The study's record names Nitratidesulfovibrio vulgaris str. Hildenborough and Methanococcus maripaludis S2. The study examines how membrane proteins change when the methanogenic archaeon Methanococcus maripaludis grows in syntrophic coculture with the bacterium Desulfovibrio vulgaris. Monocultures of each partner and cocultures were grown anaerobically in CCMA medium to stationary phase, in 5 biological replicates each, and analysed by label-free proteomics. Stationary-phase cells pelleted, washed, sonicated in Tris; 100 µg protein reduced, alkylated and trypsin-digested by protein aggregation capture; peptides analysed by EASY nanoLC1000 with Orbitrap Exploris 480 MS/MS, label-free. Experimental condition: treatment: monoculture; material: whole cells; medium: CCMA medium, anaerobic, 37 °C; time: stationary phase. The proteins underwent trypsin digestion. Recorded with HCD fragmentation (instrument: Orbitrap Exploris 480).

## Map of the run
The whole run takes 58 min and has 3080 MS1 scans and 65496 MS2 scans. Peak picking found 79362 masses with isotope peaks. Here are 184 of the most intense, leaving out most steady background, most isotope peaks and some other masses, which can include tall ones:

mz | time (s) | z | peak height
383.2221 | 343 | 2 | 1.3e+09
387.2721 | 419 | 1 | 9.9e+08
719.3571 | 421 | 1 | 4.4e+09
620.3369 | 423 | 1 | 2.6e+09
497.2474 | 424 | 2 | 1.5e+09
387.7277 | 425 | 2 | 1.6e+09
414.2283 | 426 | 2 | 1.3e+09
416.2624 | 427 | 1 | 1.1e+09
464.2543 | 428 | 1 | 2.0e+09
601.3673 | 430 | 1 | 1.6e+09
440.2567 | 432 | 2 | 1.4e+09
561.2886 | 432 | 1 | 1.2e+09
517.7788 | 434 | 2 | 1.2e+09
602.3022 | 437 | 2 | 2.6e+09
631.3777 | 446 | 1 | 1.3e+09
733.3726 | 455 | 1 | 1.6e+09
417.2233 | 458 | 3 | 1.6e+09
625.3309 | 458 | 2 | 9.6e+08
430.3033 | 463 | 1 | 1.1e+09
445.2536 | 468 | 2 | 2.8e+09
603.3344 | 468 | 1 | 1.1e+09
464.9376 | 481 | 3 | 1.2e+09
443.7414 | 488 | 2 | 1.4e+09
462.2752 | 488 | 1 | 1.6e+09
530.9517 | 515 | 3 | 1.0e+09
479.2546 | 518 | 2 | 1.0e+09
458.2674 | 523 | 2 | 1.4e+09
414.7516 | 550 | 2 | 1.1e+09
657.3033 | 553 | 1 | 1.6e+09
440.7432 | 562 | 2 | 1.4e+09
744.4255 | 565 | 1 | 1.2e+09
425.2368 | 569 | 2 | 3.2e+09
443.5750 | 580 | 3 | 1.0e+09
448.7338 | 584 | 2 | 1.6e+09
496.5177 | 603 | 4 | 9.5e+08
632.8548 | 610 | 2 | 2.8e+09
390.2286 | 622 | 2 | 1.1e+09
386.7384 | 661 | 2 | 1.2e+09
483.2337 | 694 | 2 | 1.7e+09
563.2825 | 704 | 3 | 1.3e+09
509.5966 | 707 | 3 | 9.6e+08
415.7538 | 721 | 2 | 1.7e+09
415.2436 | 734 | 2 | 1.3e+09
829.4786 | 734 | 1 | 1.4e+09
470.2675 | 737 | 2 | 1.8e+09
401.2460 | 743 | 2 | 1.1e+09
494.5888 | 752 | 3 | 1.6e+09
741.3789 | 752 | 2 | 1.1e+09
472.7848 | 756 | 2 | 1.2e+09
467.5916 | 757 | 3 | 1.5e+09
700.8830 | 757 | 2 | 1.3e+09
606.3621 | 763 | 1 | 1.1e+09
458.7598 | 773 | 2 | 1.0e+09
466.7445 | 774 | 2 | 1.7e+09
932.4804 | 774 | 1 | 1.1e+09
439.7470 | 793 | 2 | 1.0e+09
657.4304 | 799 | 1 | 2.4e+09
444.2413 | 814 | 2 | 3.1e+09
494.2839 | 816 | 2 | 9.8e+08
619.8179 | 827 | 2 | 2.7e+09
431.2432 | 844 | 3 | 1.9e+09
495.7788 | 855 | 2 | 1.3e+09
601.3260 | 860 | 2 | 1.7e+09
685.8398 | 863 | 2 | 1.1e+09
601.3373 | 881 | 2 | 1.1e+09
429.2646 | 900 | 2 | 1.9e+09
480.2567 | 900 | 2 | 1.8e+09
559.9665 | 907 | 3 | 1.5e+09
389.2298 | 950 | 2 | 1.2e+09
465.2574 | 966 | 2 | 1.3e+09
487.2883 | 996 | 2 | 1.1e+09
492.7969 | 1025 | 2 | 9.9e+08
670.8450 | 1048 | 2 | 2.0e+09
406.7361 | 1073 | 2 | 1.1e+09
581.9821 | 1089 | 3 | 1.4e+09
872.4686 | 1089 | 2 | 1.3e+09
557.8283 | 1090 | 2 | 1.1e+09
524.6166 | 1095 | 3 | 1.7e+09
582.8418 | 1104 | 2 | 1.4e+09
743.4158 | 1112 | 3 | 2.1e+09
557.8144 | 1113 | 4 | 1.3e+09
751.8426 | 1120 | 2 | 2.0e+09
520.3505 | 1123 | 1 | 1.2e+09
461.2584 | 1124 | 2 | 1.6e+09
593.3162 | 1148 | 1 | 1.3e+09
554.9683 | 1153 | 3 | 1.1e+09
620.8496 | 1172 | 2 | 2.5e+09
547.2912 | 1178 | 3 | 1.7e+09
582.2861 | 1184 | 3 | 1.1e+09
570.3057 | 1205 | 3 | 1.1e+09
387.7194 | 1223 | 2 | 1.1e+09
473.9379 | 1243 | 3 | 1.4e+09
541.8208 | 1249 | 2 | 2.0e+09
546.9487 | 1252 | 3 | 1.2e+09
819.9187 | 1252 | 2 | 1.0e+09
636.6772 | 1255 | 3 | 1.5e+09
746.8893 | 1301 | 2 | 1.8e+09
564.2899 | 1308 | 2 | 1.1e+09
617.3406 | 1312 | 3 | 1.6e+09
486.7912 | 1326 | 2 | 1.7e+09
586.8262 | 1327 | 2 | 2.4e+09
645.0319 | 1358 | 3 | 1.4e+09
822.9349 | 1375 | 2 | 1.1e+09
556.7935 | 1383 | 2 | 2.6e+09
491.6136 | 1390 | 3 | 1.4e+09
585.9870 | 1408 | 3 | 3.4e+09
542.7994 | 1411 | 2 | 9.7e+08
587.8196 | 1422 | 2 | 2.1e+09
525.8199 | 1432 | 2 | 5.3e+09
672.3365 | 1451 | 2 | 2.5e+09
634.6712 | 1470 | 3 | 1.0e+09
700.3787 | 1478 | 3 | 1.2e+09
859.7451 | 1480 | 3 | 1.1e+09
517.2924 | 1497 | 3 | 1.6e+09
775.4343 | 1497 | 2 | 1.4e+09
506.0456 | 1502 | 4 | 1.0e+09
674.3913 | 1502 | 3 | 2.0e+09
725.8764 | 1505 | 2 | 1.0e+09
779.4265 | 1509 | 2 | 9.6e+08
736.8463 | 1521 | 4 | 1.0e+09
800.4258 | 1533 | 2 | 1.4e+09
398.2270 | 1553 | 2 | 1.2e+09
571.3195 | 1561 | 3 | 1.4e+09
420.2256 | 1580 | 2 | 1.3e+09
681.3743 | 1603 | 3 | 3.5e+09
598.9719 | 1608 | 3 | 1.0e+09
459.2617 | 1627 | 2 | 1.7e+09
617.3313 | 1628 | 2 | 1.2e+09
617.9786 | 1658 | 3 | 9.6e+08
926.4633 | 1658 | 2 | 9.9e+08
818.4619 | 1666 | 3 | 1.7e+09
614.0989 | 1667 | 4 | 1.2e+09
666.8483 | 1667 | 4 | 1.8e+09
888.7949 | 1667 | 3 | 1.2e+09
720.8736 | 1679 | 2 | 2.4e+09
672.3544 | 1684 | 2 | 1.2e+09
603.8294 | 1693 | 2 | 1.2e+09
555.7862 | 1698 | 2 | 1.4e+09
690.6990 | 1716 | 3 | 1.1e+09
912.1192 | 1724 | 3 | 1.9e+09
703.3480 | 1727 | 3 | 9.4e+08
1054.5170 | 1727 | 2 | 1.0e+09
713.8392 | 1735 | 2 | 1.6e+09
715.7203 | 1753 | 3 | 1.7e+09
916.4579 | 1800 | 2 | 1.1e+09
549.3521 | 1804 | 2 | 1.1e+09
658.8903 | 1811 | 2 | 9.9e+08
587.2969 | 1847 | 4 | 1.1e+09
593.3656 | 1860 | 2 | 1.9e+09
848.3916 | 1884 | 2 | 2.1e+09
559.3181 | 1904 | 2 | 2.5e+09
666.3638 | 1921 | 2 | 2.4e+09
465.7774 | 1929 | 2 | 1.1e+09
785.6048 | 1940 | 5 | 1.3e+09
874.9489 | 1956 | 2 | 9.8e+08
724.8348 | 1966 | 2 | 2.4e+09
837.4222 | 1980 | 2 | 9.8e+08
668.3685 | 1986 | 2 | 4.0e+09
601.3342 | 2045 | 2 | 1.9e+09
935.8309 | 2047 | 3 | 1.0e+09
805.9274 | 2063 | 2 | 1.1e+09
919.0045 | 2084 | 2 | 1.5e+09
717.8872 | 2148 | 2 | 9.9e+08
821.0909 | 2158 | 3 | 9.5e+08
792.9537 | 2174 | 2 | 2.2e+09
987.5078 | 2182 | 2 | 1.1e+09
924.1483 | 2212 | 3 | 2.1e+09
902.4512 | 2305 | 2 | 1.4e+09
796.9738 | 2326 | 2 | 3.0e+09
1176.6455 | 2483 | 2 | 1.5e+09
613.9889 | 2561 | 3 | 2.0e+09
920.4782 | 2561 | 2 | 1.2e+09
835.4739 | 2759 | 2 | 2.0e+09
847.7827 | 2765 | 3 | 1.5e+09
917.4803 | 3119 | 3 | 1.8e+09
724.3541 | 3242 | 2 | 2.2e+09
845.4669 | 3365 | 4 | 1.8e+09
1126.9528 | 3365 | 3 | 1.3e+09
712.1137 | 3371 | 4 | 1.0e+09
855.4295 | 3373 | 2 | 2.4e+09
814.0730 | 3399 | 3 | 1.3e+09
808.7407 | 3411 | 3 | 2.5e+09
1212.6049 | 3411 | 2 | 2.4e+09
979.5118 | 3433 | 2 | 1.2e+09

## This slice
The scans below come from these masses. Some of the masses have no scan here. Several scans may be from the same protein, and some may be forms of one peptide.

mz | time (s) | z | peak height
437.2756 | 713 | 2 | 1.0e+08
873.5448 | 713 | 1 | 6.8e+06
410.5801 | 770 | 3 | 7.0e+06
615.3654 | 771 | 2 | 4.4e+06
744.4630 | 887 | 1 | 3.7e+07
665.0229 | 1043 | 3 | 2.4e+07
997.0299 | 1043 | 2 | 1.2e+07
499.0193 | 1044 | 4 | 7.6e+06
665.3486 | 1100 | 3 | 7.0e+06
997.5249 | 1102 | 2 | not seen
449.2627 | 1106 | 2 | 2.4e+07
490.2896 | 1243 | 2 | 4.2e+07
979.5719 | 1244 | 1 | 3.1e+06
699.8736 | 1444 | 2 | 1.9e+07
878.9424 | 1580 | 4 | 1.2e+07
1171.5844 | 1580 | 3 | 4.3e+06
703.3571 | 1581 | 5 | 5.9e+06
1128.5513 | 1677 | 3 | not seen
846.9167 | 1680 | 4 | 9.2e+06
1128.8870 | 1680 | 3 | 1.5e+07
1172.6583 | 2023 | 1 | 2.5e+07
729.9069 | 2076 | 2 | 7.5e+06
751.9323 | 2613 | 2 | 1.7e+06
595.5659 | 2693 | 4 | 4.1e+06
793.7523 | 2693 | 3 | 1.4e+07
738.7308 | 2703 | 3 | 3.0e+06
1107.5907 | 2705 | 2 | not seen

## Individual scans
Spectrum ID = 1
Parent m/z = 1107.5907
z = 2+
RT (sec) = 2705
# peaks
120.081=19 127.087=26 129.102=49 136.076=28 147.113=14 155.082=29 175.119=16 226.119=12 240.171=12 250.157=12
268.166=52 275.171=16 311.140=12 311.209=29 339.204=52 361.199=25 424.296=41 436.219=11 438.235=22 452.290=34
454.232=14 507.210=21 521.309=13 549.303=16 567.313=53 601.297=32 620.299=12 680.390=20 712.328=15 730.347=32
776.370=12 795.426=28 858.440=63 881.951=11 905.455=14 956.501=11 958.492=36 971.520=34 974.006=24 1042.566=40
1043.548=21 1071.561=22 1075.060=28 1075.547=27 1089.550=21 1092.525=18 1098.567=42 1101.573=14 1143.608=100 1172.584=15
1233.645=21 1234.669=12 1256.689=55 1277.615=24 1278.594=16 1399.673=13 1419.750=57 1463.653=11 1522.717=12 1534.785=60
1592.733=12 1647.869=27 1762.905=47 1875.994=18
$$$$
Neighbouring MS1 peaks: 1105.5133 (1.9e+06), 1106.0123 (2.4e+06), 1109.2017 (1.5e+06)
Peptide call: GPLALDLDYITAIKEYYQK 99%
Protein: Phosphoribosylformylglycinamidine synthase subunit PurL (purL, Q6M0T9)
Matched peaks: 127.087: a2, 129.102: y1-H2O, 136.076: Imm-Y, 147.113: y1, 155.082: b2, 240.171: a3, 250.157: b3-H2O, 268.166: b3, 275.171: y2, 311.209: a4, 339.204: b4, 424.296: a5, 438.235: y3, 452.290: b5, 507.210: int(DLDY), 549.303: b6-H2O, 567.313: b6, 601.297: y4, 680.390: b7, 712.328: y5-H2O, 730.347: y5, 795.426: b8, 858.440: y6, 881.951: y14++, 958.492: b9, 971.520: y7, 974.006: y16++, 1042.566: y8, 1071.561: b10, 1098.567: prec-H2O++, 1143.608: y9, 1256.689: y10, 1419.750: y11, 1534.785: y12, 1647.869: y13, 1762.905: y14, 1875.994: y15

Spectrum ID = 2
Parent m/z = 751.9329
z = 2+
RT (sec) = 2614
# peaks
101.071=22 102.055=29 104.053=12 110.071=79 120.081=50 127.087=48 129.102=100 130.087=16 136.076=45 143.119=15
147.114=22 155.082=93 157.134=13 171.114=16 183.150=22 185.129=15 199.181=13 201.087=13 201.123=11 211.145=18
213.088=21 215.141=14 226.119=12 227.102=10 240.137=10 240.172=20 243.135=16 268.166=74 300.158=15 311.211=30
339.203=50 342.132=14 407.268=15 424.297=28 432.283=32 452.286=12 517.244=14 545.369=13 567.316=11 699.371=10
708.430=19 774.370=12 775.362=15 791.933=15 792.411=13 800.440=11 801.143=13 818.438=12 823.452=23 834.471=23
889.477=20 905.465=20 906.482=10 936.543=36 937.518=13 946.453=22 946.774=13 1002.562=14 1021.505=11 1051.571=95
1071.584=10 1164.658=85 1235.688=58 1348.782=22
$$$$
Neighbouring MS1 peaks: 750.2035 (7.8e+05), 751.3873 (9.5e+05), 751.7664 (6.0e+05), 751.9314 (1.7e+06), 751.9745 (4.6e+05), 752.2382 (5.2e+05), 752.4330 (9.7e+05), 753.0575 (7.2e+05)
Relative to scan 1, the neutral mass is about 711.32 Da lighter. The peaks in common include that scan's b2, b3, b4, b5, b6, b10 and y1. Shifted by that mass: that scan's y9 to 432.283 (y4 here), y10 to 545.369 (y5 here), y11 to 708.430 (y6 here), y12 to 823.452 (y7 here), y13 to 936.543 (y8 here).
Peptide call: GPLALDLDYITAIK 99%
Protein: Phosphoribosylformylglycinamidine synthase subunit PurL (purL, Q6M0T9)
Matched peaks: 127.087: a2, 129.102: y1-H2O, 130.087: y1-NH3, 136.076: Imm-Y, 147.114: y1, 155.082: b2, 157.134: int(LA-CO), 183.150: int(PL-CO), 185.129: int(LA), 211.145: int(PL), 215.141: int(IT), 240.172: a3, 268.166: b3, 300.158: int(ALD), 311.211: a4, 339.203: b4, 432.283: y4, 452.286: b5, 545.369: y5, 567.316: b6, 708.430: y6, 823.452: y7, 936.543: y8, 1051.571: y9, 1071.584: b10, 1164.658: y10, 1235.688: y11, 1348.782: y12

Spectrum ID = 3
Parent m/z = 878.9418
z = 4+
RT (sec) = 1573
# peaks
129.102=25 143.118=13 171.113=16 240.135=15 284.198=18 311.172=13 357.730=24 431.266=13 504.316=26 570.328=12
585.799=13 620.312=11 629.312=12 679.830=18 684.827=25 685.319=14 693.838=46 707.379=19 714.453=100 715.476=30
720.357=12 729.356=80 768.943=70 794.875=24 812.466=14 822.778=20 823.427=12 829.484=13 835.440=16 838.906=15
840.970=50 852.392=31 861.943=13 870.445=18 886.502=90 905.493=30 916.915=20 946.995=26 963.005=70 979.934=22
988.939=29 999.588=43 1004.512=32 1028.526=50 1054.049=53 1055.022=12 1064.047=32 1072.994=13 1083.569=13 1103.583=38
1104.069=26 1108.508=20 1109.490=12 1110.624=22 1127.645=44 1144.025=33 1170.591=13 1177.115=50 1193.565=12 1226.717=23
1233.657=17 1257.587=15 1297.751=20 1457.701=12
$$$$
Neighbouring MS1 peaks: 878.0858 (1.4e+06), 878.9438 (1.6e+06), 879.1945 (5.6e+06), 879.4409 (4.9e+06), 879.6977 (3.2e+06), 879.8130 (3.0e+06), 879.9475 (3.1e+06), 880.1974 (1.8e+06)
Peptide call: VGKDGIHGATFSSEAMDEGSPAAAVQIGDPITQKK 99%
Protein: Phosphoribosylformylglycinamidine synthase subunit PurL (purL, Q6M0T9)
Matched peaks: 129.102: a2, 143.118: int(GI-CO), 171.113: int(GI), 240.135: int(PAA), 311.172: int(PAAA), 357.730: y6++, 504.316: y4, 570.328: b6, 585.799: b12++, 620.312: b13-H2O++, 629.312: b13++, 684.827: b14-H2O++, 685.319: b14-NH3++, 693.838: b14++, 707.379: b7, 714.453: y6, 720.357: b15-H2O++, 729.356: b15++, 768.943: y15++, 794.875: b16++, 812.466: y16++, 829.484: y7, 835.440: b9, 840.970: y17++, 852.392: b17++, 886.502: y8, 905.493: y18++, 916.915: b18++, 963.005: y19++, 979.934: b20-H2O++, 988.939: b20++, 999.588: y9, 1028.526: y20++, 1064.047: y21++, 1072.994: b22++, 1083.569: b11, 1108.508: b23++, 1110.624: y10-NH3, 1127.645: y10, 1144.025: b24++, 1170.591: b12, 1193.565: b25++, 1226.717: y11, 1257.587: b26++, 1297.751: y12, 1457.701: b15

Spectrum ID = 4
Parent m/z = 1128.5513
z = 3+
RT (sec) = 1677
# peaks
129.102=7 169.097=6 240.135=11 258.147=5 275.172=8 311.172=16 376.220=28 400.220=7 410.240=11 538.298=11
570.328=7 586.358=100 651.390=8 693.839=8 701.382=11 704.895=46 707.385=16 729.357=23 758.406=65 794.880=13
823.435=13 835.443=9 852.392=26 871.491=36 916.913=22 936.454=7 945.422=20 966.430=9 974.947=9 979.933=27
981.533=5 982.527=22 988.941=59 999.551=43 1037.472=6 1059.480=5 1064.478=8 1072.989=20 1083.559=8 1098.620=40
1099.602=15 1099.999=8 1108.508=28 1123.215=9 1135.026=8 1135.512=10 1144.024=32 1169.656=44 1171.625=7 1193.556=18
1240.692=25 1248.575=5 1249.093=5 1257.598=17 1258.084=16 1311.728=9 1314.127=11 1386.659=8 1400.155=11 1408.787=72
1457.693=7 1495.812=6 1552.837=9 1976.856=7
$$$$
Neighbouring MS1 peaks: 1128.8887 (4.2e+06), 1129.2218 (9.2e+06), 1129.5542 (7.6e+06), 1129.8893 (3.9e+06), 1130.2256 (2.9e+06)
Peptide call: unidentified

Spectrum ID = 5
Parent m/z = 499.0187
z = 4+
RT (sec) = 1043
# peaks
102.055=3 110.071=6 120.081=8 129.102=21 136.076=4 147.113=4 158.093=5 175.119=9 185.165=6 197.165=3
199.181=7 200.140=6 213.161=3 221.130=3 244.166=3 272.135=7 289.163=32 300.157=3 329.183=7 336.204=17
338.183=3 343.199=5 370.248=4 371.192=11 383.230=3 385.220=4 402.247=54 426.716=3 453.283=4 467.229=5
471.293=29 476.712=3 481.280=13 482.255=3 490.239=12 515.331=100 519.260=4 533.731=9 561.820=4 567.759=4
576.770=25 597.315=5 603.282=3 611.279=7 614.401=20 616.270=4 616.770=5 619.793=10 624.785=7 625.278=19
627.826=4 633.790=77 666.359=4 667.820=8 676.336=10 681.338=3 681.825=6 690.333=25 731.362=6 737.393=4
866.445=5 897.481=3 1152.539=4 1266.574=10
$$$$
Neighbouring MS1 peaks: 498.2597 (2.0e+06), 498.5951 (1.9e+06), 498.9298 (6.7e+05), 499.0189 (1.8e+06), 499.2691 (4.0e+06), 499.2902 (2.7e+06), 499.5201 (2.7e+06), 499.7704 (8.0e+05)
Peptide call: LSHEKAAENGDNIVIIGGR 99%
Protein: Phosphoribosylformylglycinamidine synthase subunit PurL (purL, Q6M0T9)
Matched peaks: 102.055: Imm-E, 110.071: Imm-H, 158.093: y1-NH3, 175.119: y1, 185.165: int(IV-CO), 200.140: int(KA), 213.161: int(IV), 272.135: y3-NH3, 289.163: y3, 329.183: int(EKA), 338.183: b3, 385.220: y4-NH3, 402.247: y4, 467.229: b4, 515.331: y5, 519.260: b10++, 567.759: b11-H2O++, 576.770: b11++, 614.401: y6, 624.785: b12-H2O++, 625.278: b12-NH3++, 633.790: b12++, 666.359: b6, 681.825: b13-NH3++, 690.333: b13++, 737.393: b7, 866.445: b8, 1152.539: b11, 1266.574: b12

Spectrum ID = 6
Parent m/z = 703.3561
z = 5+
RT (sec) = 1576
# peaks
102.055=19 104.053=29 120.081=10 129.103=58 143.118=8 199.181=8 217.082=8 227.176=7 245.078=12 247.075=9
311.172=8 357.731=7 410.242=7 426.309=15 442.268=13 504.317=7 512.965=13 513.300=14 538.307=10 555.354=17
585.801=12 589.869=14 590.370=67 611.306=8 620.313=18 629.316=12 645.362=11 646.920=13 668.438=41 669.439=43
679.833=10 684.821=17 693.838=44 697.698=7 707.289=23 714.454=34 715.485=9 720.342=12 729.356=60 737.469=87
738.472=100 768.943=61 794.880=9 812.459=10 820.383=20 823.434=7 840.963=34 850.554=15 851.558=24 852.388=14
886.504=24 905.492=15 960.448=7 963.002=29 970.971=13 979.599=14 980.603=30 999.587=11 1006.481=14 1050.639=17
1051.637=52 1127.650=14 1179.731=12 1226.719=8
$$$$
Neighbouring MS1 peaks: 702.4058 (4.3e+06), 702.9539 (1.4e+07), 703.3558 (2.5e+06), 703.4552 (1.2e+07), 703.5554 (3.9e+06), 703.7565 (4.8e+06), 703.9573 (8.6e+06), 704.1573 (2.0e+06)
The same neutral mass as scan 3, at another charge and at about the same time. Recurring here: scan 3's y9, y10, y11, y15++, y16++, y17++, y18++ and y19++.
Peptide call: VGKDGIHGATFSSEAMDEGSPAAAVQIGDPITQKK 90%
Protein: Phosphoribosylformylglycinamidine synthase subunit PurL (purL, Q6M0T9)
Matched peaks: 102.055: Imm-E, 104.053: Imm-M, 120.081: Imm-F, 129.103: a2, 217.082: int(SE), 245.078: int(DE), 247.075: int(MD), 311.172: int(PAAA), 357.731: y6++, 410.242: int(PAAAV), 504.317: y4, 512.965: y15+++, 513.300: y15+++ isotope, 585.801: b12++, 620.313: b13-H2O++, 629.316: b13++, 693.838: b14++, 714.454: y6, 729.356: b15++, 768.943: y15++, 794.880: b16++, 812.459: y16++, 840.963: y17++, 852.388: b17++, 886.504: y8, 905.492: y18++, 963.002: y19++, 999.587: y9, 1127.650: y10, 1226.719: y11

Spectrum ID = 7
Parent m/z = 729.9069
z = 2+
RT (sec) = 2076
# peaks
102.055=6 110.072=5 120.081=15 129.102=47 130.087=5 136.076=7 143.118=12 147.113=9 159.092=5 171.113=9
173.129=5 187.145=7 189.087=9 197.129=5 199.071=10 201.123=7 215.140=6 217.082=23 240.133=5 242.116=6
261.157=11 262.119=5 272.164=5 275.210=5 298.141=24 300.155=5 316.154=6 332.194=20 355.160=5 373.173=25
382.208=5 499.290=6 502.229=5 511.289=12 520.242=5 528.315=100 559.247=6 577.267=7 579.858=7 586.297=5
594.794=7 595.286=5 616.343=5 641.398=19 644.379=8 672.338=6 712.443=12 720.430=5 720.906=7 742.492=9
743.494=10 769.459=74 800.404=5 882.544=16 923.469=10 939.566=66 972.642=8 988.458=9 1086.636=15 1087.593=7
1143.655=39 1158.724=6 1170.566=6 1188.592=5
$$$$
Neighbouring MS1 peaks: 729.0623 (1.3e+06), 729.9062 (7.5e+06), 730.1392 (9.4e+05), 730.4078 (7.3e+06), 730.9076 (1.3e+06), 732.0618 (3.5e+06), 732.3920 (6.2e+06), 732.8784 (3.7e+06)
Peptide call: DTVGFGLGALPVANK 99%
Protein: Phosphoribosylformylglycinamidine synthase subunit PurL (purL, Q6M0T9)
Matched peaks: 120.081: Imm-F, 129.102: y1-H2O, 130.087: y1-NH3, 143.118: int(GL-CO), 147.113: y1, 171.113: int(GL), 173.129: int(TV-CO), 189.087: a2, 197.129: int(PV), 199.071: b2-H2O, 201.123: int(TV), 217.082: b2, 261.157: y2, 262.119: int(GFG), 298.141: b3-H2O, 316.154: b3, 332.194: y3, 355.160: b4-H2O, 373.173: b4, 382.208: int(PVAN), 502.229: b5-H2O, 511.289: y5-NH3, 520.242: b5, 528.315: y5, 577.267: b6, 641.398: y6, 672.338: b7-H2O, 712.443: y7, 769.459: y8, 800.404: b9-H2O, 882.544: y9, 939.566: y10, 1086.636: y11, 1143.655: y12

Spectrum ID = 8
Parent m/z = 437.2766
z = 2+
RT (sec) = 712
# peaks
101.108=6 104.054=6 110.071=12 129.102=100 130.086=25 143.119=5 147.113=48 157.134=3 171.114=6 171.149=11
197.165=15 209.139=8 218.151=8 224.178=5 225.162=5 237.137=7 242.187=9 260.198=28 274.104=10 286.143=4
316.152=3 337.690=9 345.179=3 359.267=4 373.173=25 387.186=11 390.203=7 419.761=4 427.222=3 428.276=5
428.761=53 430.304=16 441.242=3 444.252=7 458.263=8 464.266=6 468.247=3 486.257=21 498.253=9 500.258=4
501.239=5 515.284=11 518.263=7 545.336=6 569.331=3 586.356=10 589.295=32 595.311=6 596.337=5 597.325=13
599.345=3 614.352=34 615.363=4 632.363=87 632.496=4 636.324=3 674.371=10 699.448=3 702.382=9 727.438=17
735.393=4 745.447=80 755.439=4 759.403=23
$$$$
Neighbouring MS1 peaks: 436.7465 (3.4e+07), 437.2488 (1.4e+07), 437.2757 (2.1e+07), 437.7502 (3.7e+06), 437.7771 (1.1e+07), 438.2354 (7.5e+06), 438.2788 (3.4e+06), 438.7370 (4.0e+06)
Peptide call: KLSDAVIK 99%
Protein: Phosphoribosylformylglycinamidine synthase subunit PurL (purL, Q6M0T9)
Matched peaks: 101.108: a1, 129.102: y1-H2O, 130.086: y1-NH3, 143.119: int(AV-CO), 147.113: y1, 171.114: int(AV), 224.178: b2-H2O, 225.162: b2-NH3, 242.187: b2, 260.198: y2, 274.104: int(SDA), 286.143: int(DAV), 316.152: int(LSD), 359.267: y3, 373.173: int(SDAV), 387.186: int(LSDA), 427.222: b4-NH3, 428.761: prec-NH3++, 430.304: y4, 498.253: b5-NH3, 515.284: b5, 545.336: y5, 586.356: a6, 596.337: b6-H2O, 597.325: b6-NH3, 614.352: b6, 632.363: y6, 727.438: b7, 745.447: y7

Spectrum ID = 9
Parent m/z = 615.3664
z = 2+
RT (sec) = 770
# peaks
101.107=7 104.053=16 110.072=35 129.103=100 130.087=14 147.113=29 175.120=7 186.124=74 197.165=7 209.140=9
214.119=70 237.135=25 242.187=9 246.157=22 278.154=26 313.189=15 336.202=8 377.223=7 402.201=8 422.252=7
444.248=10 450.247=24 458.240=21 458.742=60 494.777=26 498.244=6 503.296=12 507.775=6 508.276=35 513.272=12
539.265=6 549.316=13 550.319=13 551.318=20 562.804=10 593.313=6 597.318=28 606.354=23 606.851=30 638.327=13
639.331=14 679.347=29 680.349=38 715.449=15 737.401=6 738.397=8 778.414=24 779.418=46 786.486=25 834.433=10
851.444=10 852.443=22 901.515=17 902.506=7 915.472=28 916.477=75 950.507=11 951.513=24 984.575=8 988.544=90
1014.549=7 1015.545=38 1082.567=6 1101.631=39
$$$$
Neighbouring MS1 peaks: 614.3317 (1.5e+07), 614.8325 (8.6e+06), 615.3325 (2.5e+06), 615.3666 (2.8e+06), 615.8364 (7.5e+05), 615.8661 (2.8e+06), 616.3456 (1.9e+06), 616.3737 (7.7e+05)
Against scan 8, this peptide measures about 356.18 Da heavier. Shared peaks include scan 8's b2. Shifted by that mass: scan 8's y1 to 503.296 (y4 here), y3 to 715.449 (y6 here), y4 to 786.486 (y7 here), y5 to 901.515 (y8 here), y6 to 988.544 (y9 here).
Peptide call: KLSDAVIKEAR 99%
Protein: Phosphoribosylformylglycinamidine synthase subunit PurL (purL, Q6M0T9)
Matched peaks: 101.107: a1, 175.120: y1, 242.187: b2, 246.157: y2, 444.248: b4, 494.777: y9++, 503.296: y4, 551.318: y10++, 606.851: prec-NH3++, 715.449: y6, 786.486: y7, 901.515: y8, 984.575: b9, 988.544: y9, 1101.631: y10
Further peaks fit a co-eluting peptide: NVVHVSSQVMK, 2+, precursor 614.33. Ions: 147.113: y1, 214.119: b2, 278.154: y2, 313.189: b3, 377.223: y3, 450.247: b4, 549.316: b5, 679.347: y6, 778.414: y7, 851.444: b8, 915.472: y8, 950.507: b9, 1014.549: y9

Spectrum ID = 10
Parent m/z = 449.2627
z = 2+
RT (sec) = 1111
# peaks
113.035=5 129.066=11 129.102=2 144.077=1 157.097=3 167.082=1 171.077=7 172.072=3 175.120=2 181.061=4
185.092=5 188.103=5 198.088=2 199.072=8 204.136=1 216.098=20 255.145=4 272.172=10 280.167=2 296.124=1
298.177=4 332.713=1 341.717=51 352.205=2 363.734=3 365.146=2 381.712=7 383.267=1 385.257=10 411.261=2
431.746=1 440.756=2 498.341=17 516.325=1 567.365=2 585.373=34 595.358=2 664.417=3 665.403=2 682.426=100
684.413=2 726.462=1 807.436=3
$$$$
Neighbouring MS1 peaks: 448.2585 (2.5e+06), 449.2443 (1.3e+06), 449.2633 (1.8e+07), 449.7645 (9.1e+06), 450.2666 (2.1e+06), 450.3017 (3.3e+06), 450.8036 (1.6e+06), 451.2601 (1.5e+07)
Peptide call: TNPSLLPR 99%
Protein: Phosphoribosylformylglycinamidine synthase subunit PurL (purL, Q6M0T9)
Matched peaks: 157.097: int(PS-CO), 167.082: int(PS-H2O), 175.120: y1, 185.092: int(PS), 188.103: a2, 198.088: b2-H2O, 199.072: b2-NH3, 216.098: b2, 255.145: y2-NH3, 272.172: y2, 280.167: int(PSL-H2O), 296.124: b3-NH3, 298.177: int(PSL), 332.713: y6-H2O++, 341.717: y6++, 385.257: y3, 411.261: int(PSLL), 498.341: y4, 567.365: y5-H2O, 585.373: y5, 664.417: y6-H2O, 665.403: y6-NH3, 682.426: y6

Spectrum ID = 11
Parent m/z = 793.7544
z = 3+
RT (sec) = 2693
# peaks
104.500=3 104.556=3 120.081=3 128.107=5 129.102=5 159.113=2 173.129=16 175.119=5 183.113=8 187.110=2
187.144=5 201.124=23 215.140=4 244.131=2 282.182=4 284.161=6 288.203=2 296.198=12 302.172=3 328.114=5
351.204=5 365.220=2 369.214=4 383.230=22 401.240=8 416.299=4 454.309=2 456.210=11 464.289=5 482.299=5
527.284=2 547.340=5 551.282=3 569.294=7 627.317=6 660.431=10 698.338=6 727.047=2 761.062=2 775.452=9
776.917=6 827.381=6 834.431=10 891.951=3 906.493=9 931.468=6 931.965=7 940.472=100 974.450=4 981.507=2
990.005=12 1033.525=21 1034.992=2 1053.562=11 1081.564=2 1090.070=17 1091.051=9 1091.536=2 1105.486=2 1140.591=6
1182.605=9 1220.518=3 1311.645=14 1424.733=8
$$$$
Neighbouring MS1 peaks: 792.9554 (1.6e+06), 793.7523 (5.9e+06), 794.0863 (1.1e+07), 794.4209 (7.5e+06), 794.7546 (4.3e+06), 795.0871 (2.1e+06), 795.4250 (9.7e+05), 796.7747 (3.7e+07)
Peptide call: VTLSVPDDKLEEFMDLMKIR 99%
Protein: Phosphoribosylformylglycinamidine synthase subunit PurL (purL, Q6M0T9)
Matched peaks: 120.081: Imm-F, 159.113: int(SV-CO), 173.129: a2, 175.119: y1, 183.113: b2-H2O, 187.110: int(SV), 187.144: int(TL-CO), 201.124: b2, 215.140: int(TL), 244.131: int(DK), 284.161: int(SVP), 288.203: y2, 296.198: b3-H2O, 302.172: int(TLS), 328.114: int(PDD), 383.230: b4-H2O, 401.240: b4, 416.299: y3, 456.210: int(PDDK), 482.299: b5-H2O, 527.284: y8++, 547.340: y4, 569.294: int(PDDKL), 660.431: y5, 698.338: int(PDDKLE), 727.047: y18+++, 775.452: y6, 776.917: y12++, 834.431: y13++, 891.951: y14++, 906.493: y7, 931.468: y15-H2O++, 931.965: y15-NH3++, 940.472: y15++, 990.005: y16++, 1033.525: y17++, 1053.562: y8, 1090.070: y18++, 1140.591: y19++, 1182.605: y9, 1311.645: y10, 1424.733: y11

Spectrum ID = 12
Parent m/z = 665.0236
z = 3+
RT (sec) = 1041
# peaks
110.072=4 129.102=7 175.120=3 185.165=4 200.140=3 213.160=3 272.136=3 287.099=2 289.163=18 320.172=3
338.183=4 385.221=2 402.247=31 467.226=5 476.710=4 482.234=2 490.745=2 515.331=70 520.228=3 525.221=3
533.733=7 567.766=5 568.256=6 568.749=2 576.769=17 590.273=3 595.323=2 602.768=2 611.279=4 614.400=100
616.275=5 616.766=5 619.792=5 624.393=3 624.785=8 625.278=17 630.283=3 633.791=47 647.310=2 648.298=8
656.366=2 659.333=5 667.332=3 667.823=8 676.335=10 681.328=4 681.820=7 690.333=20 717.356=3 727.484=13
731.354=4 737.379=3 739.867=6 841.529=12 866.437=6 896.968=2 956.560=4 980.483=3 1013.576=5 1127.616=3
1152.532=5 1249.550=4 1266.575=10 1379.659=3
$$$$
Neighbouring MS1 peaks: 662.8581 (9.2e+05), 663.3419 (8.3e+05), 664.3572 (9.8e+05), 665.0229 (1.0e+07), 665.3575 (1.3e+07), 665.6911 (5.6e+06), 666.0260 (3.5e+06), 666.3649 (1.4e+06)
The same neutral mass as scan 5, in a different charge state and at about the same time. Shared peaks include scan 5's b12, b12++, b13++, y1, y3, y4, y5 and y6.
Peptide call: LSHEKAAENGDNIVIIGGR 99%
Protein: Phosphoribosylformylglycinamidine synthase subunit PurL (purL, Q6M0T9)
Matched peaks: 110.072: Imm-H, 175.120: y1, 185.165: int(IV-CO), 200.140: int(KA), 213.160: int(IV), 272.136: y3-NH3, 287.099: int(NGD), 289.163: y3, 320.172: b3-H2O, 338.183: b3, 385.221: y4-NH3, 402.247: y4, 467.226: b4, 482.234: b9-NH3++, 490.745: b9++, 515.331: y5, 567.766: b11-H2O++, 568.256: b11-NH3++, 576.769: b11++, 595.323: b5, 614.400: y6, 624.785: b12-H2O++, 625.278: b12-NH3++, 633.791: b12++, 681.328: b13-H2O++, 681.820: b13-NH3++, 690.333: b13++, 727.484: y7, 731.354: b14-NH3++, 739.867: b14++, 841.529: y8, 866.437: b8, 896.968: y17++, 956.560: y9, 980.483: b9, 1013.576: y10, 1127.616: y11, 1152.532: b11, 1249.550: b12-NH3, 1266.575: b12, 1379.659: b13

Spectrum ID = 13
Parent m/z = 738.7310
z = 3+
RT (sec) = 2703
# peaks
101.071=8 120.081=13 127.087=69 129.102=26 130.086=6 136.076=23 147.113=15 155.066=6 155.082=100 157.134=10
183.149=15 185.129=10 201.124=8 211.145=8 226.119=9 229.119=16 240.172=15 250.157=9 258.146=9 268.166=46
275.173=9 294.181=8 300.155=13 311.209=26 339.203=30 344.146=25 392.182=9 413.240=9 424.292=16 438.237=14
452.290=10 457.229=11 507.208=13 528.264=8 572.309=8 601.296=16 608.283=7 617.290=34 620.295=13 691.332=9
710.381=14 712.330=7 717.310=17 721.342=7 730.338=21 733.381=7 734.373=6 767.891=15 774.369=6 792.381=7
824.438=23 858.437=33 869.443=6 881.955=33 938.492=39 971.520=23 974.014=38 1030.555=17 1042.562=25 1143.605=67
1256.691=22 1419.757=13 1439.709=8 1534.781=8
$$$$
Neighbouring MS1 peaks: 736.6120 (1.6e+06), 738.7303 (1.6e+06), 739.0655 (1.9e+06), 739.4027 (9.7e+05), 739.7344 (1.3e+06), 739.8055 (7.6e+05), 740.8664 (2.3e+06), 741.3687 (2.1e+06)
Same neutral mass as scan 1, in a different charge state and at about the same time. Shared peaks include scan 1's y7, y8, y9, y10, y11, y12, y14++ and y16++.
Peptide call: GPLALDLDYITAIKEYYQK 99%
Protein: Phosphoribosylformylglycinamidine synthase subunit PurL (purL, Q6M0T9)
Matched peaks: 101.071: Imm-Q, 127.087: a2, 129.102: y1-H2O, 130.086: y1-NH3, 136.076: Imm-Y, 147.113: y1, 155.082: b2, 157.134: int(LA-CO), 183.149: int(PL-CO), 185.129: int(LA), 201.124: int(LD-CO), 211.145: int(PL), 229.119: int(LD), 240.172: a3, 250.157: b3-H2O, 258.146: y2-NH3, 268.166: b3, 275.173: y2, 300.155: int(ALD), 311.209: a4, 339.203: b4, 344.146: int(DLD), 392.182: int(LDY), 413.240: int(LALD), 424.292: a5, 438.237: y3, 452.290: b5, 457.229: int(LDLD), 507.208: int(DLDY), 572.309: y9++, 601.296: y4, 710.381: y11++, 712.330: y5-H2O, 730.338: y5, 767.891: y12++, 824.438: y13++, 858.437: y6, 881.955: y14++, 938.492: y15++, 971.520: y7, 974.014: y16++, 1030.555: y17++, 1042.562: y8, 1143.605: y9, 1256.691: y10, 1419.757: y11, 1534.781: y12

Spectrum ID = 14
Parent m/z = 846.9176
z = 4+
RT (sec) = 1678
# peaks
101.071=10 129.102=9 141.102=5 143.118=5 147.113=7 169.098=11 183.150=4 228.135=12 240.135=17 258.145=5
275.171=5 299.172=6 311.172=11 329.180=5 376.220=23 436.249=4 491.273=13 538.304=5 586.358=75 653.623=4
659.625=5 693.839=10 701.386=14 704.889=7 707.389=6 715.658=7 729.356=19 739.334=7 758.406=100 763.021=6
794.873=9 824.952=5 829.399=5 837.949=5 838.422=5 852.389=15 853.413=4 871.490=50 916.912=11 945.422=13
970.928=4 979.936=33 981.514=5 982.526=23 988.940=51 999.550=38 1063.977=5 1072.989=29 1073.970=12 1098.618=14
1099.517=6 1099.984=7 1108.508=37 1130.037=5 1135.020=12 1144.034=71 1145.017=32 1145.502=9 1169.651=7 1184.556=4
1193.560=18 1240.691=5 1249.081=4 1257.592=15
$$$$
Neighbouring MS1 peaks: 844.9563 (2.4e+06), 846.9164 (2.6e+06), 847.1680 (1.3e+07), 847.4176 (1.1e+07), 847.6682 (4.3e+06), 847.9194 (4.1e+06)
Against scan 3, the neutral mass is about 128.10 Da lighter. Recurring here: that scan's b16++, b17++, b18++, b20++, b22++, b23++, b25++ and b26++. Moved by the same mass: scan 3's y4 to 376.220 (y3 here), y6 to 586.358 (y5 here), y7 to 701.386 (y6 here), y8 to 758.406 (y7 here), y9 to 871.490 (y8 here).
Peptide call: VGKDGIHGATFSSEAMDEGSPAAAVQIGDPITQK 99%
Protein: Phosphoribosylformylglycinamidine synthase subunit PurL (purL, Q6M0T9)
Matched peaks: 101.071: Imm-Q, 129.102: a2, 141.102: int(PA-CO), 147.113: y1, 169.098: int(PA), 228.135: int(VQ), 240.135: int(PAA), 258.145: y2-NH3, 275.171: y2, 299.172: int(AVQ), 311.172: int(PAAA), 376.220: y3, 436.249: y8++, 491.273: y9-H2O++, 538.304: int(PAAAVQ), 586.358: y5, 659.625: b20+++, 693.839: b14++, 701.386: y6, 704.889: y14++, 707.389: b7, 715.658: b22+++, 729.356: b15++, 739.334: b23+++, 758.406: y7, 763.021: b24+++, 794.873: b16++, 852.389: b17++, 871.490: y8, 916.912: b18++, 945.422: b19++, 979.936: b20-H2O++, 982.526: y9-NH3, 988.940: b20++, 999.550: y9, 1063.977: b22-H2O++, 1072.989: b22++, 1098.618: y10, 1099.517: y22-NH3++, 1099.984: b23-NH3++, 1108.508: b23++, 1135.020: b24-H2O++, 1169.651: y11, 1184.556: b25-H2O++, 1193.560: b25++, 1240.691: y12, 1249.081: b26-NH3++, 1257.592: b26++

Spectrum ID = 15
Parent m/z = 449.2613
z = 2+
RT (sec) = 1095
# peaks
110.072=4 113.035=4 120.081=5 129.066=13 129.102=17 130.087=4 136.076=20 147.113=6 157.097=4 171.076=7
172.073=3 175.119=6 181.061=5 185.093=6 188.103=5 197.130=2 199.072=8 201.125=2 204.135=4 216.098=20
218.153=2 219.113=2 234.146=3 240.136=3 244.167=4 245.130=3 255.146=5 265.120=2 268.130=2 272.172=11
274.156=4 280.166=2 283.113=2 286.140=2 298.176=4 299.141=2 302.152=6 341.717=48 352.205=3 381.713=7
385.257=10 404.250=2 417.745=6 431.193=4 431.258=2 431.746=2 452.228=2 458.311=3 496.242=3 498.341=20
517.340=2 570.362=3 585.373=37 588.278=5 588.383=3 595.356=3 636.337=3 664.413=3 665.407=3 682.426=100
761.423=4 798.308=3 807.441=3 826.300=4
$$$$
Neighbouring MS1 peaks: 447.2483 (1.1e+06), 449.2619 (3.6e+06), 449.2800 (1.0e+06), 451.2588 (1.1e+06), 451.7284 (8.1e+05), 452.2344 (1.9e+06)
Same precursor as scan 10 and at about the same time. The peaks in common include scan 10's b2, y1, y2, y3, y4, y5, y6 and y6++.
Peptide call: TNPSLLPR 99%
Protein: Phosphoribosylformylglycinamidine synthase subunit PurL (purL, Q6M0T9)
Matched peaks: 157.097: int(PS-CO), 175.119: y1, 185.093: int(PS), 188.103: a2, 199.072: b2-NH3, 201.125: int(SL), 216.098: b2, 255.146: y2-NH3, 272.172: y2, 280.166: int(PSL-H2O), 298.176: int(PSL), 341.717: y6++, 385.257: y3, 496.242: b5-NH3, 498.341: y4, 585.373: y5, 664.413: y6-H2O, 682.426: y6

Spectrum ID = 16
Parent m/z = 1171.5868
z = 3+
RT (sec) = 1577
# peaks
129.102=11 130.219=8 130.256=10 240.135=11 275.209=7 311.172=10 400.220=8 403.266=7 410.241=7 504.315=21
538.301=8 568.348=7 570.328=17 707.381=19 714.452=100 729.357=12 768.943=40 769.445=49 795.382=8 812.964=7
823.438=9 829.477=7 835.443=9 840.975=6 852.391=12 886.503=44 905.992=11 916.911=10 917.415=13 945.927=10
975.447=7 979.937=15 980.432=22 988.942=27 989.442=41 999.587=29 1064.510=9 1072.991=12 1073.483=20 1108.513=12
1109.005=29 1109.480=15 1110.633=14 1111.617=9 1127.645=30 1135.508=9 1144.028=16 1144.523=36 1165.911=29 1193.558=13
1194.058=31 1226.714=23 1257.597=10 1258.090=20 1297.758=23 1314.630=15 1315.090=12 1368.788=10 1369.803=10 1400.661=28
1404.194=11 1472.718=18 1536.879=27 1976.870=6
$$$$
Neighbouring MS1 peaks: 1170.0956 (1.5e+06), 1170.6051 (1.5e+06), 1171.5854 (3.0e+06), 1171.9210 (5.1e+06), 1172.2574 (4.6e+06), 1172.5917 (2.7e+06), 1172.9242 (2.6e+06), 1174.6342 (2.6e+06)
Same neutral mass as scan 3, in a different charge state and at about the same time. The peaks in common include scan 3's y7, y8, y9, y10, y11, y12, y15++ and y17++.
Peptide call: VGKDGIHGATFSSEAMDEGSPAAAVQIGDPITQKK 99%
Protein: Phosphoribosylformylglycinamidine synthase subunit PurL (purL, Q6M0T9)
Matched peaks: 129.102: a2, 240.135: int(PAA), 275.209: y2, 311.172: int(PAAA), 400.220: b4, 403.266: y3, 410.241: int(PAAAV), 504.315: y4, 538.301: int(PAAAVQ), 568.348: int(PITQK), 570.328: b6, 707.381: b7, 714.452: y6, 729.357: b15++, 768.943: y15++, 769.445: y15++ isotope, 829.477: y7, 835.443: b9, 840.975: y17++, 852.391: b17++, 886.503: y8, 916.911: b18++, 917.415: b18++ isotope, 979.937: b20-H2O++, 980.432: b20-NH3++, 988.942: b20++, 989.442: b20++ isotope, 999.587: y9, 1072.991: b22++, 1108.513: b23++, 1127.645: y10, 1135.508: b24-NH3++, 1144.028: b24++, 1144.523: b24++ isotope, 1165.911: prec-NH3+++, 1193.558: b25++, 1194.058: b25++ isotope, 1226.714: y11, 1257.597: b26++, 1258.090: b26++ isotope, 1297.758: y12, 1368.788: y13, 1369.803: y13 isotope, 1536.879: y15, 1976.870: b20

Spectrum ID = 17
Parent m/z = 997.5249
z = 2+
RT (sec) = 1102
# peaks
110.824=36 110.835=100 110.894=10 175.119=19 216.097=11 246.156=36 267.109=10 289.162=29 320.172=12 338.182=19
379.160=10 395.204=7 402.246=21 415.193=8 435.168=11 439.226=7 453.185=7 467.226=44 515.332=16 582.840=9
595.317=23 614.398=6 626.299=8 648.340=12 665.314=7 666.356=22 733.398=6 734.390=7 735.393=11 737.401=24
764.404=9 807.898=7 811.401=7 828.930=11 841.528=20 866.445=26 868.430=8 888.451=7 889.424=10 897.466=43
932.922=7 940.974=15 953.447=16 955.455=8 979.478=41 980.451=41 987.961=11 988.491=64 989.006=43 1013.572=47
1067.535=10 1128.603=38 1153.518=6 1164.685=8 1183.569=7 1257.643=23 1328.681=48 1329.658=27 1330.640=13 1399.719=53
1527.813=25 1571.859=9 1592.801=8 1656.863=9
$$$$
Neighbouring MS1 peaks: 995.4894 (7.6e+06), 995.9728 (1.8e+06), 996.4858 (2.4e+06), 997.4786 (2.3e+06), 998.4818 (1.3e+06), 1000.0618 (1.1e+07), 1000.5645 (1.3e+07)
Against scan 12, this peptide measures about 0.99 Da heavier. The peaks in common include that scan's b8, y1, y3, y4, y5, y6, y8 and y10. Shifted by that mass, divided by the ion's charge: scan 12's b11 to 1153.518, y11 to 1128.603, y17++ to 897.466.
Peptide call: LSHEKAAEN[Deamidated]GDNIVIIGGR 99%
Protein: Phosphoribosylformylglycinamidine synthase subunit PurL (purL, Q6M0T9)
Matched peaks: 175.119: y1, 267.109: int(HE), 289.162: y3, 320.172: b3-H2O, 338.182: b3, 395.204: int(HEK), 402.246: y4, 467.226: b4, 515.332: y5, 595.317: b5, 614.398: y6, 648.340: b6-H2O, 666.356: b6, 737.401: b7, 764.404: y15++, 828.930: y16++, 841.528: y8, 866.445: b8, 888.451: y17-H2O++, 897.466: y17++, 940.974: y18++, 989.006: prec-NH3++, 1013.572: y10, 1128.603: y11, 1153.518: b11, 1257.643: y12, 1328.681: y13, 1399.719: y14, 1527.813: y15, 1592.801: b15, 1656.863: y16

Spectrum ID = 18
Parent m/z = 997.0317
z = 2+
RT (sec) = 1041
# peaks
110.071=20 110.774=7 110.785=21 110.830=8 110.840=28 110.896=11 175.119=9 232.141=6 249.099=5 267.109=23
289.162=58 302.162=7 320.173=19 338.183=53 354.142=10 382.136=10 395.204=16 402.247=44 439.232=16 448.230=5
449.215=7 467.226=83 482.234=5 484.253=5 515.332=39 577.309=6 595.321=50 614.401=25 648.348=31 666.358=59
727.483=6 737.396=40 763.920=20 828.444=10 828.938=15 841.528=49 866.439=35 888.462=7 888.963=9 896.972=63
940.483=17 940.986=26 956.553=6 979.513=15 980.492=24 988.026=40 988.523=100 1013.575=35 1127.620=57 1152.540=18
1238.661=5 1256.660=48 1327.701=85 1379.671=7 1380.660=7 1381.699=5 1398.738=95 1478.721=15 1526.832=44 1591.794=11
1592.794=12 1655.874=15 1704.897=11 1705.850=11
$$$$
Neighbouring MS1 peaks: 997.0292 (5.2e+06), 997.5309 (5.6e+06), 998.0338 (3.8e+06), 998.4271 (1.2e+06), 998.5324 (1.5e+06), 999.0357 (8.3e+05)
The same neutral mass as scan 12, at another charge and at about the same time. Recurring here: that scan's y5, y6, y7, y8, y9, y10, y11 and y17++.
Peptide call: LSHEKAAENGDNIVIIGGR 99%
Protein: Phosphoribosylformylglycinamidine synthase subunit PurL (purL, Q6M0T9)
Matched peaks: 110.071: Imm-H, 175.119: y1, 232.141: y2, 249.099: int(HE-H2O), 267.109: int(HE), 289.162: y3, 320.173: b3-H2O, 338.183: b3, 354.142: int(SHE), 395.204: int(HEK), 402.247: y4, 439.232: a4, 449.215: b4-H2O, 467.226: b4, 482.234: b9-NH3++, 515.332: y5, 577.309: b5-H2O, 595.321: b5, 614.401: y6, 648.348: b6-H2O, 666.358: b6, 727.483: y7, 737.396: b7, 763.920: y15++, 828.444: y16++, 841.528: y8, 866.439: b8, 888.462: y17-NH3++, 888.963: y17-NH3++ isotope, 896.972: y17++, 940.483: y18++, 940.986: y18++ isotope, 956.553: y9, 988.026: prec-H2O++, 988.523: prec-NH3++, 1013.575: y10, 1127.620: y11, 1152.540: b11, 1238.661: y12-H2O, 1256.660: y12, 1327.701: y13, 1381.699: y14-NH3, 1398.738: y14, 1478.721: b14, 1526.832: y15, 1655.874: y16, 1704.897: b16

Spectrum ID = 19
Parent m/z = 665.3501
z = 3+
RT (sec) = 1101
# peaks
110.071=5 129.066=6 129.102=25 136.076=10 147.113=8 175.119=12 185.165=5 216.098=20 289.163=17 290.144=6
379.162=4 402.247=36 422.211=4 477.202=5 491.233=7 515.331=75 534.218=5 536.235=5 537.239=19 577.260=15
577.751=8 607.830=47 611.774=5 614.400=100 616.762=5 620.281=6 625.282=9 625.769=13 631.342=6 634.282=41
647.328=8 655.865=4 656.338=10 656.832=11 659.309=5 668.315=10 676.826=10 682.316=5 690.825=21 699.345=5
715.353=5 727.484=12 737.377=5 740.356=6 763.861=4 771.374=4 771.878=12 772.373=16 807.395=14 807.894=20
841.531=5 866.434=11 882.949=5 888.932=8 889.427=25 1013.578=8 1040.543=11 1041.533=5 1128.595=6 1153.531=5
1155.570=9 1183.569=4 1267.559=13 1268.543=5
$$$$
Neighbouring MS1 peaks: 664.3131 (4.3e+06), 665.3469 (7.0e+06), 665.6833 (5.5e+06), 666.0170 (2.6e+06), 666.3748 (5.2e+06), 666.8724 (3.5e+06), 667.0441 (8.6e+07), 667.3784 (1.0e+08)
Same neutral mass as scan 17, in a different charge state and at about the same time. Recurring here: scan 17's y1, y3, y4, y5, y6, y8, y10 and y11.
Peptide call: LSHEKAAEN[Deamidated]GDNIVIIGGR 98%
Protein: Phosphoribosylformylglycinamidine synthase subunit PurL (purL, Q6M0T9)
Matched peaks: 110.071: Imm-H, 175.119: y1, 289.163: y3, 402.247: y4, 491.233: b9++, 515.331: y5, 577.260: b11++, 614.400: y6, 625.282: b12-H2O++, 625.769: b12-NH3++, 634.282: b12++, 656.338: y13-NH3++, 682.316: b13-NH3++, 690.825: b13++, 727.484: y7, 740.356: b14++, 841.531: y8, 866.434: b8, 1013.578: y10, 1128.595: y11, 1267.559: b12

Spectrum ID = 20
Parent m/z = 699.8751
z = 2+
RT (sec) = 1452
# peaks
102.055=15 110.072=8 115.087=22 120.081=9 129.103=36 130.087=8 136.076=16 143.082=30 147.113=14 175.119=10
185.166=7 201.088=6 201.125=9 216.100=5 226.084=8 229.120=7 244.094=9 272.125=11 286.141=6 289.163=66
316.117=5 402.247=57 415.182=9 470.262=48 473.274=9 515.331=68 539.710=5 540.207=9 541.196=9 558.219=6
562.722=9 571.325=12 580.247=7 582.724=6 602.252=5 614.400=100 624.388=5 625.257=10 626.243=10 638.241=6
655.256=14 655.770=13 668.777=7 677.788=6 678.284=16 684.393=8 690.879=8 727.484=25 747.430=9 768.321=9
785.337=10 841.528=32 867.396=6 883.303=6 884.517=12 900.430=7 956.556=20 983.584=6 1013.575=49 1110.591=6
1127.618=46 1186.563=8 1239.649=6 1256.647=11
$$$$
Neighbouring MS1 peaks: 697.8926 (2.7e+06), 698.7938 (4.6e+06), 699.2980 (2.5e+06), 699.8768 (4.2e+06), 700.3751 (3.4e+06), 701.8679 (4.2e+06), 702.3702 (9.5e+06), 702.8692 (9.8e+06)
Compared with scan 5, the neutral mass is about 594.31 Da lighter. Recurring here: that scan's y1, y3, y4, y5 and y6. Moved by the same mass: scan 5's b7 to 143.082 (b2 here), b11 to 558.219 (b6 here).
Peptide call: AAENGDNIVIIGGR 99%
Protein: Phosphoribosylformylglycinamidine synthase subunit PurL (purL, Q6M0T9)
Matched peaks: 102.055: Imm-E, 115.087: a2, 143.082: b2, 175.119: y1, 201.088: int(AE), 216.100: int(EN-CO), 226.084: int(EN-H2O), 244.094: int(EN), 272.125: b3, 289.163: y3, 402.247: y4, 515.331: y5, 540.207: b6-H2O, 558.219: b6, 614.400: y6, 727.484: y7, 768.321: b8-NH3, 785.337: b8, 841.528: y8, 956.556: y9, 1013.575: y10, 1110.591: b11, 1127.618: y11

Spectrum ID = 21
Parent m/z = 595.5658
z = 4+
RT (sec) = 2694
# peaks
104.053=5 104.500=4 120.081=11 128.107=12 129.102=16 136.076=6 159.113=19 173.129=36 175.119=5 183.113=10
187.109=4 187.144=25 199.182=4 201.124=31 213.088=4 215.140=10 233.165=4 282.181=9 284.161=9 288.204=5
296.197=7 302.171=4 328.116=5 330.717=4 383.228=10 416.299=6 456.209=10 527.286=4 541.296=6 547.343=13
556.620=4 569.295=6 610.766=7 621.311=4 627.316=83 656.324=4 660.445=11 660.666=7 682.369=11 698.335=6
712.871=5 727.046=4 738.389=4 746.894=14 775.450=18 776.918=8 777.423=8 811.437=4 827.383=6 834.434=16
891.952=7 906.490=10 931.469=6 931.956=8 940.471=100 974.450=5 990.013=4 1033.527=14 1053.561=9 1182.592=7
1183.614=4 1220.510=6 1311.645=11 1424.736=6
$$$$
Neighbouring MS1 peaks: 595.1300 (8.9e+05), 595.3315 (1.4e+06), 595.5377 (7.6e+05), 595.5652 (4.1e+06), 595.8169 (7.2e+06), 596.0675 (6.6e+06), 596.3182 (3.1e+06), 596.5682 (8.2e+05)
The same neutral mass as scan 11, in a different charge state and at about the same time. Recurring here: that scan's y11, y12++, y13++, y14++, y15++, y16++, y17++ and y18+++.
Peptide call: VTLSVPDDKLEEFMDLMKIR 99%
Protein: Phosphoribosylformylglycinamidine synthase subunit PurL (purL, Q6M0T9)
Matched peaks: 104.053: Imm-M, 120.081: Imm-F, 159.113: int(SV-CO), 173.129: a2, 175.119: y1, 183.113: b2-H2O, 187.109: int(SV), 187.144: int(TL-CO), 201.124: b2, 213.088: int(PD), 215.140: int(TL), 284.161: int(SVP), 288.204: y2, 296.197: b3-H2O, 302.171: int(TLS), 328.116: int(PDD), 330.717: y5++, 383.228: b4-H2O, 416.299: y3, 456.209: int(PDDK), 527.286: y8++, 547.343: y4, 556.620: y13+++, 569.295: int(PDDKL), 627.316: y15+++, 656.324: y10++, 698.335: int(PDDKLE), 712.871: y11++, 727.046: y18+++, 775.450: y6, 776.918: y12++, 777.423: y12++ isotope, 834.434: y13++, 891.952: y14++, 906.490: y7, 931.469: y15-H2O++, 931.956: y15-NH3++, 940.471: y15++, 990.013: y16++, 1033.527: y17++, 1053.561: y8, 1182.592: y9, 1311.645: y10, 1424.736: y11

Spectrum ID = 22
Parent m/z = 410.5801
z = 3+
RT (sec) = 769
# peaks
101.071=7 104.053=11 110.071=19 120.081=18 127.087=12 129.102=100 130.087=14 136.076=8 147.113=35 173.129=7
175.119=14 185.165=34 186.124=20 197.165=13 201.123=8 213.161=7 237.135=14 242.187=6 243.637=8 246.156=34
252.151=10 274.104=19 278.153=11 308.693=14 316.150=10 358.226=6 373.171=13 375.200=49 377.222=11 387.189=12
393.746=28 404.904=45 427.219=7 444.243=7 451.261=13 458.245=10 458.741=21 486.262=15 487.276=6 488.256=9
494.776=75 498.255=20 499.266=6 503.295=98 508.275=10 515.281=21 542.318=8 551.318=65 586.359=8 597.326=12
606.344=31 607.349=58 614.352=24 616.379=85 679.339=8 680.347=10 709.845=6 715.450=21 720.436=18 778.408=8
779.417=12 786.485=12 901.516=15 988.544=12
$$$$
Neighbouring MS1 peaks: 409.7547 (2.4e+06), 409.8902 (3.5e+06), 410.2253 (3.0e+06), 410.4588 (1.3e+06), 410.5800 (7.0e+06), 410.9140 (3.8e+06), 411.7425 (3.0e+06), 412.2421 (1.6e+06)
Same neutral mass as scan 9, in a different charge state and at about the same time. Shared peaks include that scan's y2, y4, y6, y7, y8, y9, y9++ and y10++.
Peptide call: KLSDAVIKEAR 99%
Protein: Phosphoribosylformylglycinamidine synthase subunit PurL (purL, Q6M0T9)
Matched peaks: 173.129: int(LS-CO), 175.119: y1, 185.165: int(VI-CO), 201.123: int(LS), 213.161: int(VI), 242.187: b2, 243.637: y4-NH3++, 246.156: y2, 252.151: y4++, 274.104: int(SDA), 308.693: y5++, 316.150: int(LSD), 358.226: y6++, 373.171: int(SDAV), 375.200: y3, 387.189: int(LSDA), 393.746: y7++, 404.904: prec-NH3+++, 427.219: b4-NH3, 444.243: b4, 451.261: y8++, 494.776: y9++, 498.255: b5-NH3, 503.295: y4, 515.281: b5, 542.318: y10-H2O++, 551.318: y10++, 586.359: a6, 597.326: b6-NH3, 614.352: b6, 616.379: y5, 715.450: y6, 786.485: y7, 901.516: y8, 988.544: y9

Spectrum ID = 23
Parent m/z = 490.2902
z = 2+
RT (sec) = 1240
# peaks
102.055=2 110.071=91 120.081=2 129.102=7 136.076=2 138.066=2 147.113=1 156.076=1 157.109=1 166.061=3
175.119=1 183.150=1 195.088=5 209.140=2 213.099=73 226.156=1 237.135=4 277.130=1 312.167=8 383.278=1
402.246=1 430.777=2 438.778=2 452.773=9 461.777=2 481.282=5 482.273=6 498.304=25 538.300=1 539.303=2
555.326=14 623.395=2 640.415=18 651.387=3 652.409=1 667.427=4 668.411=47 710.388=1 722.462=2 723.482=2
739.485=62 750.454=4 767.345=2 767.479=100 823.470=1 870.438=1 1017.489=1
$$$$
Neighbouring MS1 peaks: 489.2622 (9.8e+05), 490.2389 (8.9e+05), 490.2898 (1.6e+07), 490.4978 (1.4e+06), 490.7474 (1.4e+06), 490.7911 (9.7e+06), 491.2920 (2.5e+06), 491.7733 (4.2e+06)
Peptide call: RILDGIVHG 99%
Protein: Phosphoribosylformylglycinamidine synthase subunit PurL (purL, Q6M0T9)
Matched peaks: 110.071: Imm-H, 195.088: y2-H2O, 209.140: int(VH-CO), 213.099: y2, 237.135: int(VH), 312.167: y3, 383.278: b3, 452.773: b8++, 481.282: prec-H2O++, 482.273: y5, 498.304: b4, 538.300: b5-NH3, 555.326: b5, 640.415: a6, 651.387: b6-NH3, 668.411: b6, 710.388: y7, 739.485: a7, 750.454: b7-NH3, 767.479: b7, 823.470: y8

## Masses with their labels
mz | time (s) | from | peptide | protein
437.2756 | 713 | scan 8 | KLSDAVIK | purL
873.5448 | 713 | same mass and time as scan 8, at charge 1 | KLSDAVIK | purL
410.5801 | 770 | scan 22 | KLSDAVIKEAR | purL
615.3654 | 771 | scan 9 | KLSDAVIKEAR | purL
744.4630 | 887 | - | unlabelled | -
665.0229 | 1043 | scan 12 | LSHEKAAENGDNIVIIGGR | purL
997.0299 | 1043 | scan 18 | LSHEKAAENGDNIVIIGGR | purL
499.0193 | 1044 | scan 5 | LSHEKAAENGDNIVIIGGR | purL
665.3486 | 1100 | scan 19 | LSHEKAAEN[Deamidated]GDNIVIIGGR | purL
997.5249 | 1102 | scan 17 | LSHEKAAEN[Deamidated]GDNIVIIGGR | purL
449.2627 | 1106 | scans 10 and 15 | TNPSLLPR | purL
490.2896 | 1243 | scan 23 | RILDGIVHG | purL
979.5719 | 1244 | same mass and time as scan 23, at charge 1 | RILDGIVHG | purL
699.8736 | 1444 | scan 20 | AAENGDNIVIIGGR | purL
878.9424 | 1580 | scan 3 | VGKDGIHGATFSSEAMDEGSPAAAVQIGDPITQKK | purL
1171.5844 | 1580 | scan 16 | VGKDGIHGATFSSEAMDEGSPAAAVQIGDPITQKK | purL
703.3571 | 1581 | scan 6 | VGKDGIHGATFSSEAMDEGSPAAAVQIGDPITQKK | purL
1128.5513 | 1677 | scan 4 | unlabelled | -
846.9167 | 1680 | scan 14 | VGKDGIHGATFSSEAMDEGSPAAAVQIGDPITQK | purL
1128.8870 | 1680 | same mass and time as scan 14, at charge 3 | VGKDGIHGATFSSEAMDEGSPAAAVQIGDPITQK | purL
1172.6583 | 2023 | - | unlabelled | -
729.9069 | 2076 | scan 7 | DTVGFGLGALPVANK | purL
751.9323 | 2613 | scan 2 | GPLALDLDYITAIK | purL
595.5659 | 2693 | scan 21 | VTLSVPDDKLEEFMDLMKIR | purL
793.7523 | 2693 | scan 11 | VTLSVPDDKLEEFMDLMKIR | purL
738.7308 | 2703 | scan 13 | GPLALDLDYITAIKEYYQK | purL
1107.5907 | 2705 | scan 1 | GPLALDLDYITAIKEYYQK | purL

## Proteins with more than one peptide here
- Scans 1, 2, 3, 5, 6, 7, 8, 9, 10, 11, 12, 13, 14, 15, 16, 17, 18, 19, 20, 21, 22 and 23: 12 peptides of Phosphoribosylformylglycinamidine synthase subunit PurL (purL, Q6M0T9). These scans cover residues 212-230, 337-351, 372-388, 434-497 and 555-574 of its 989 residues.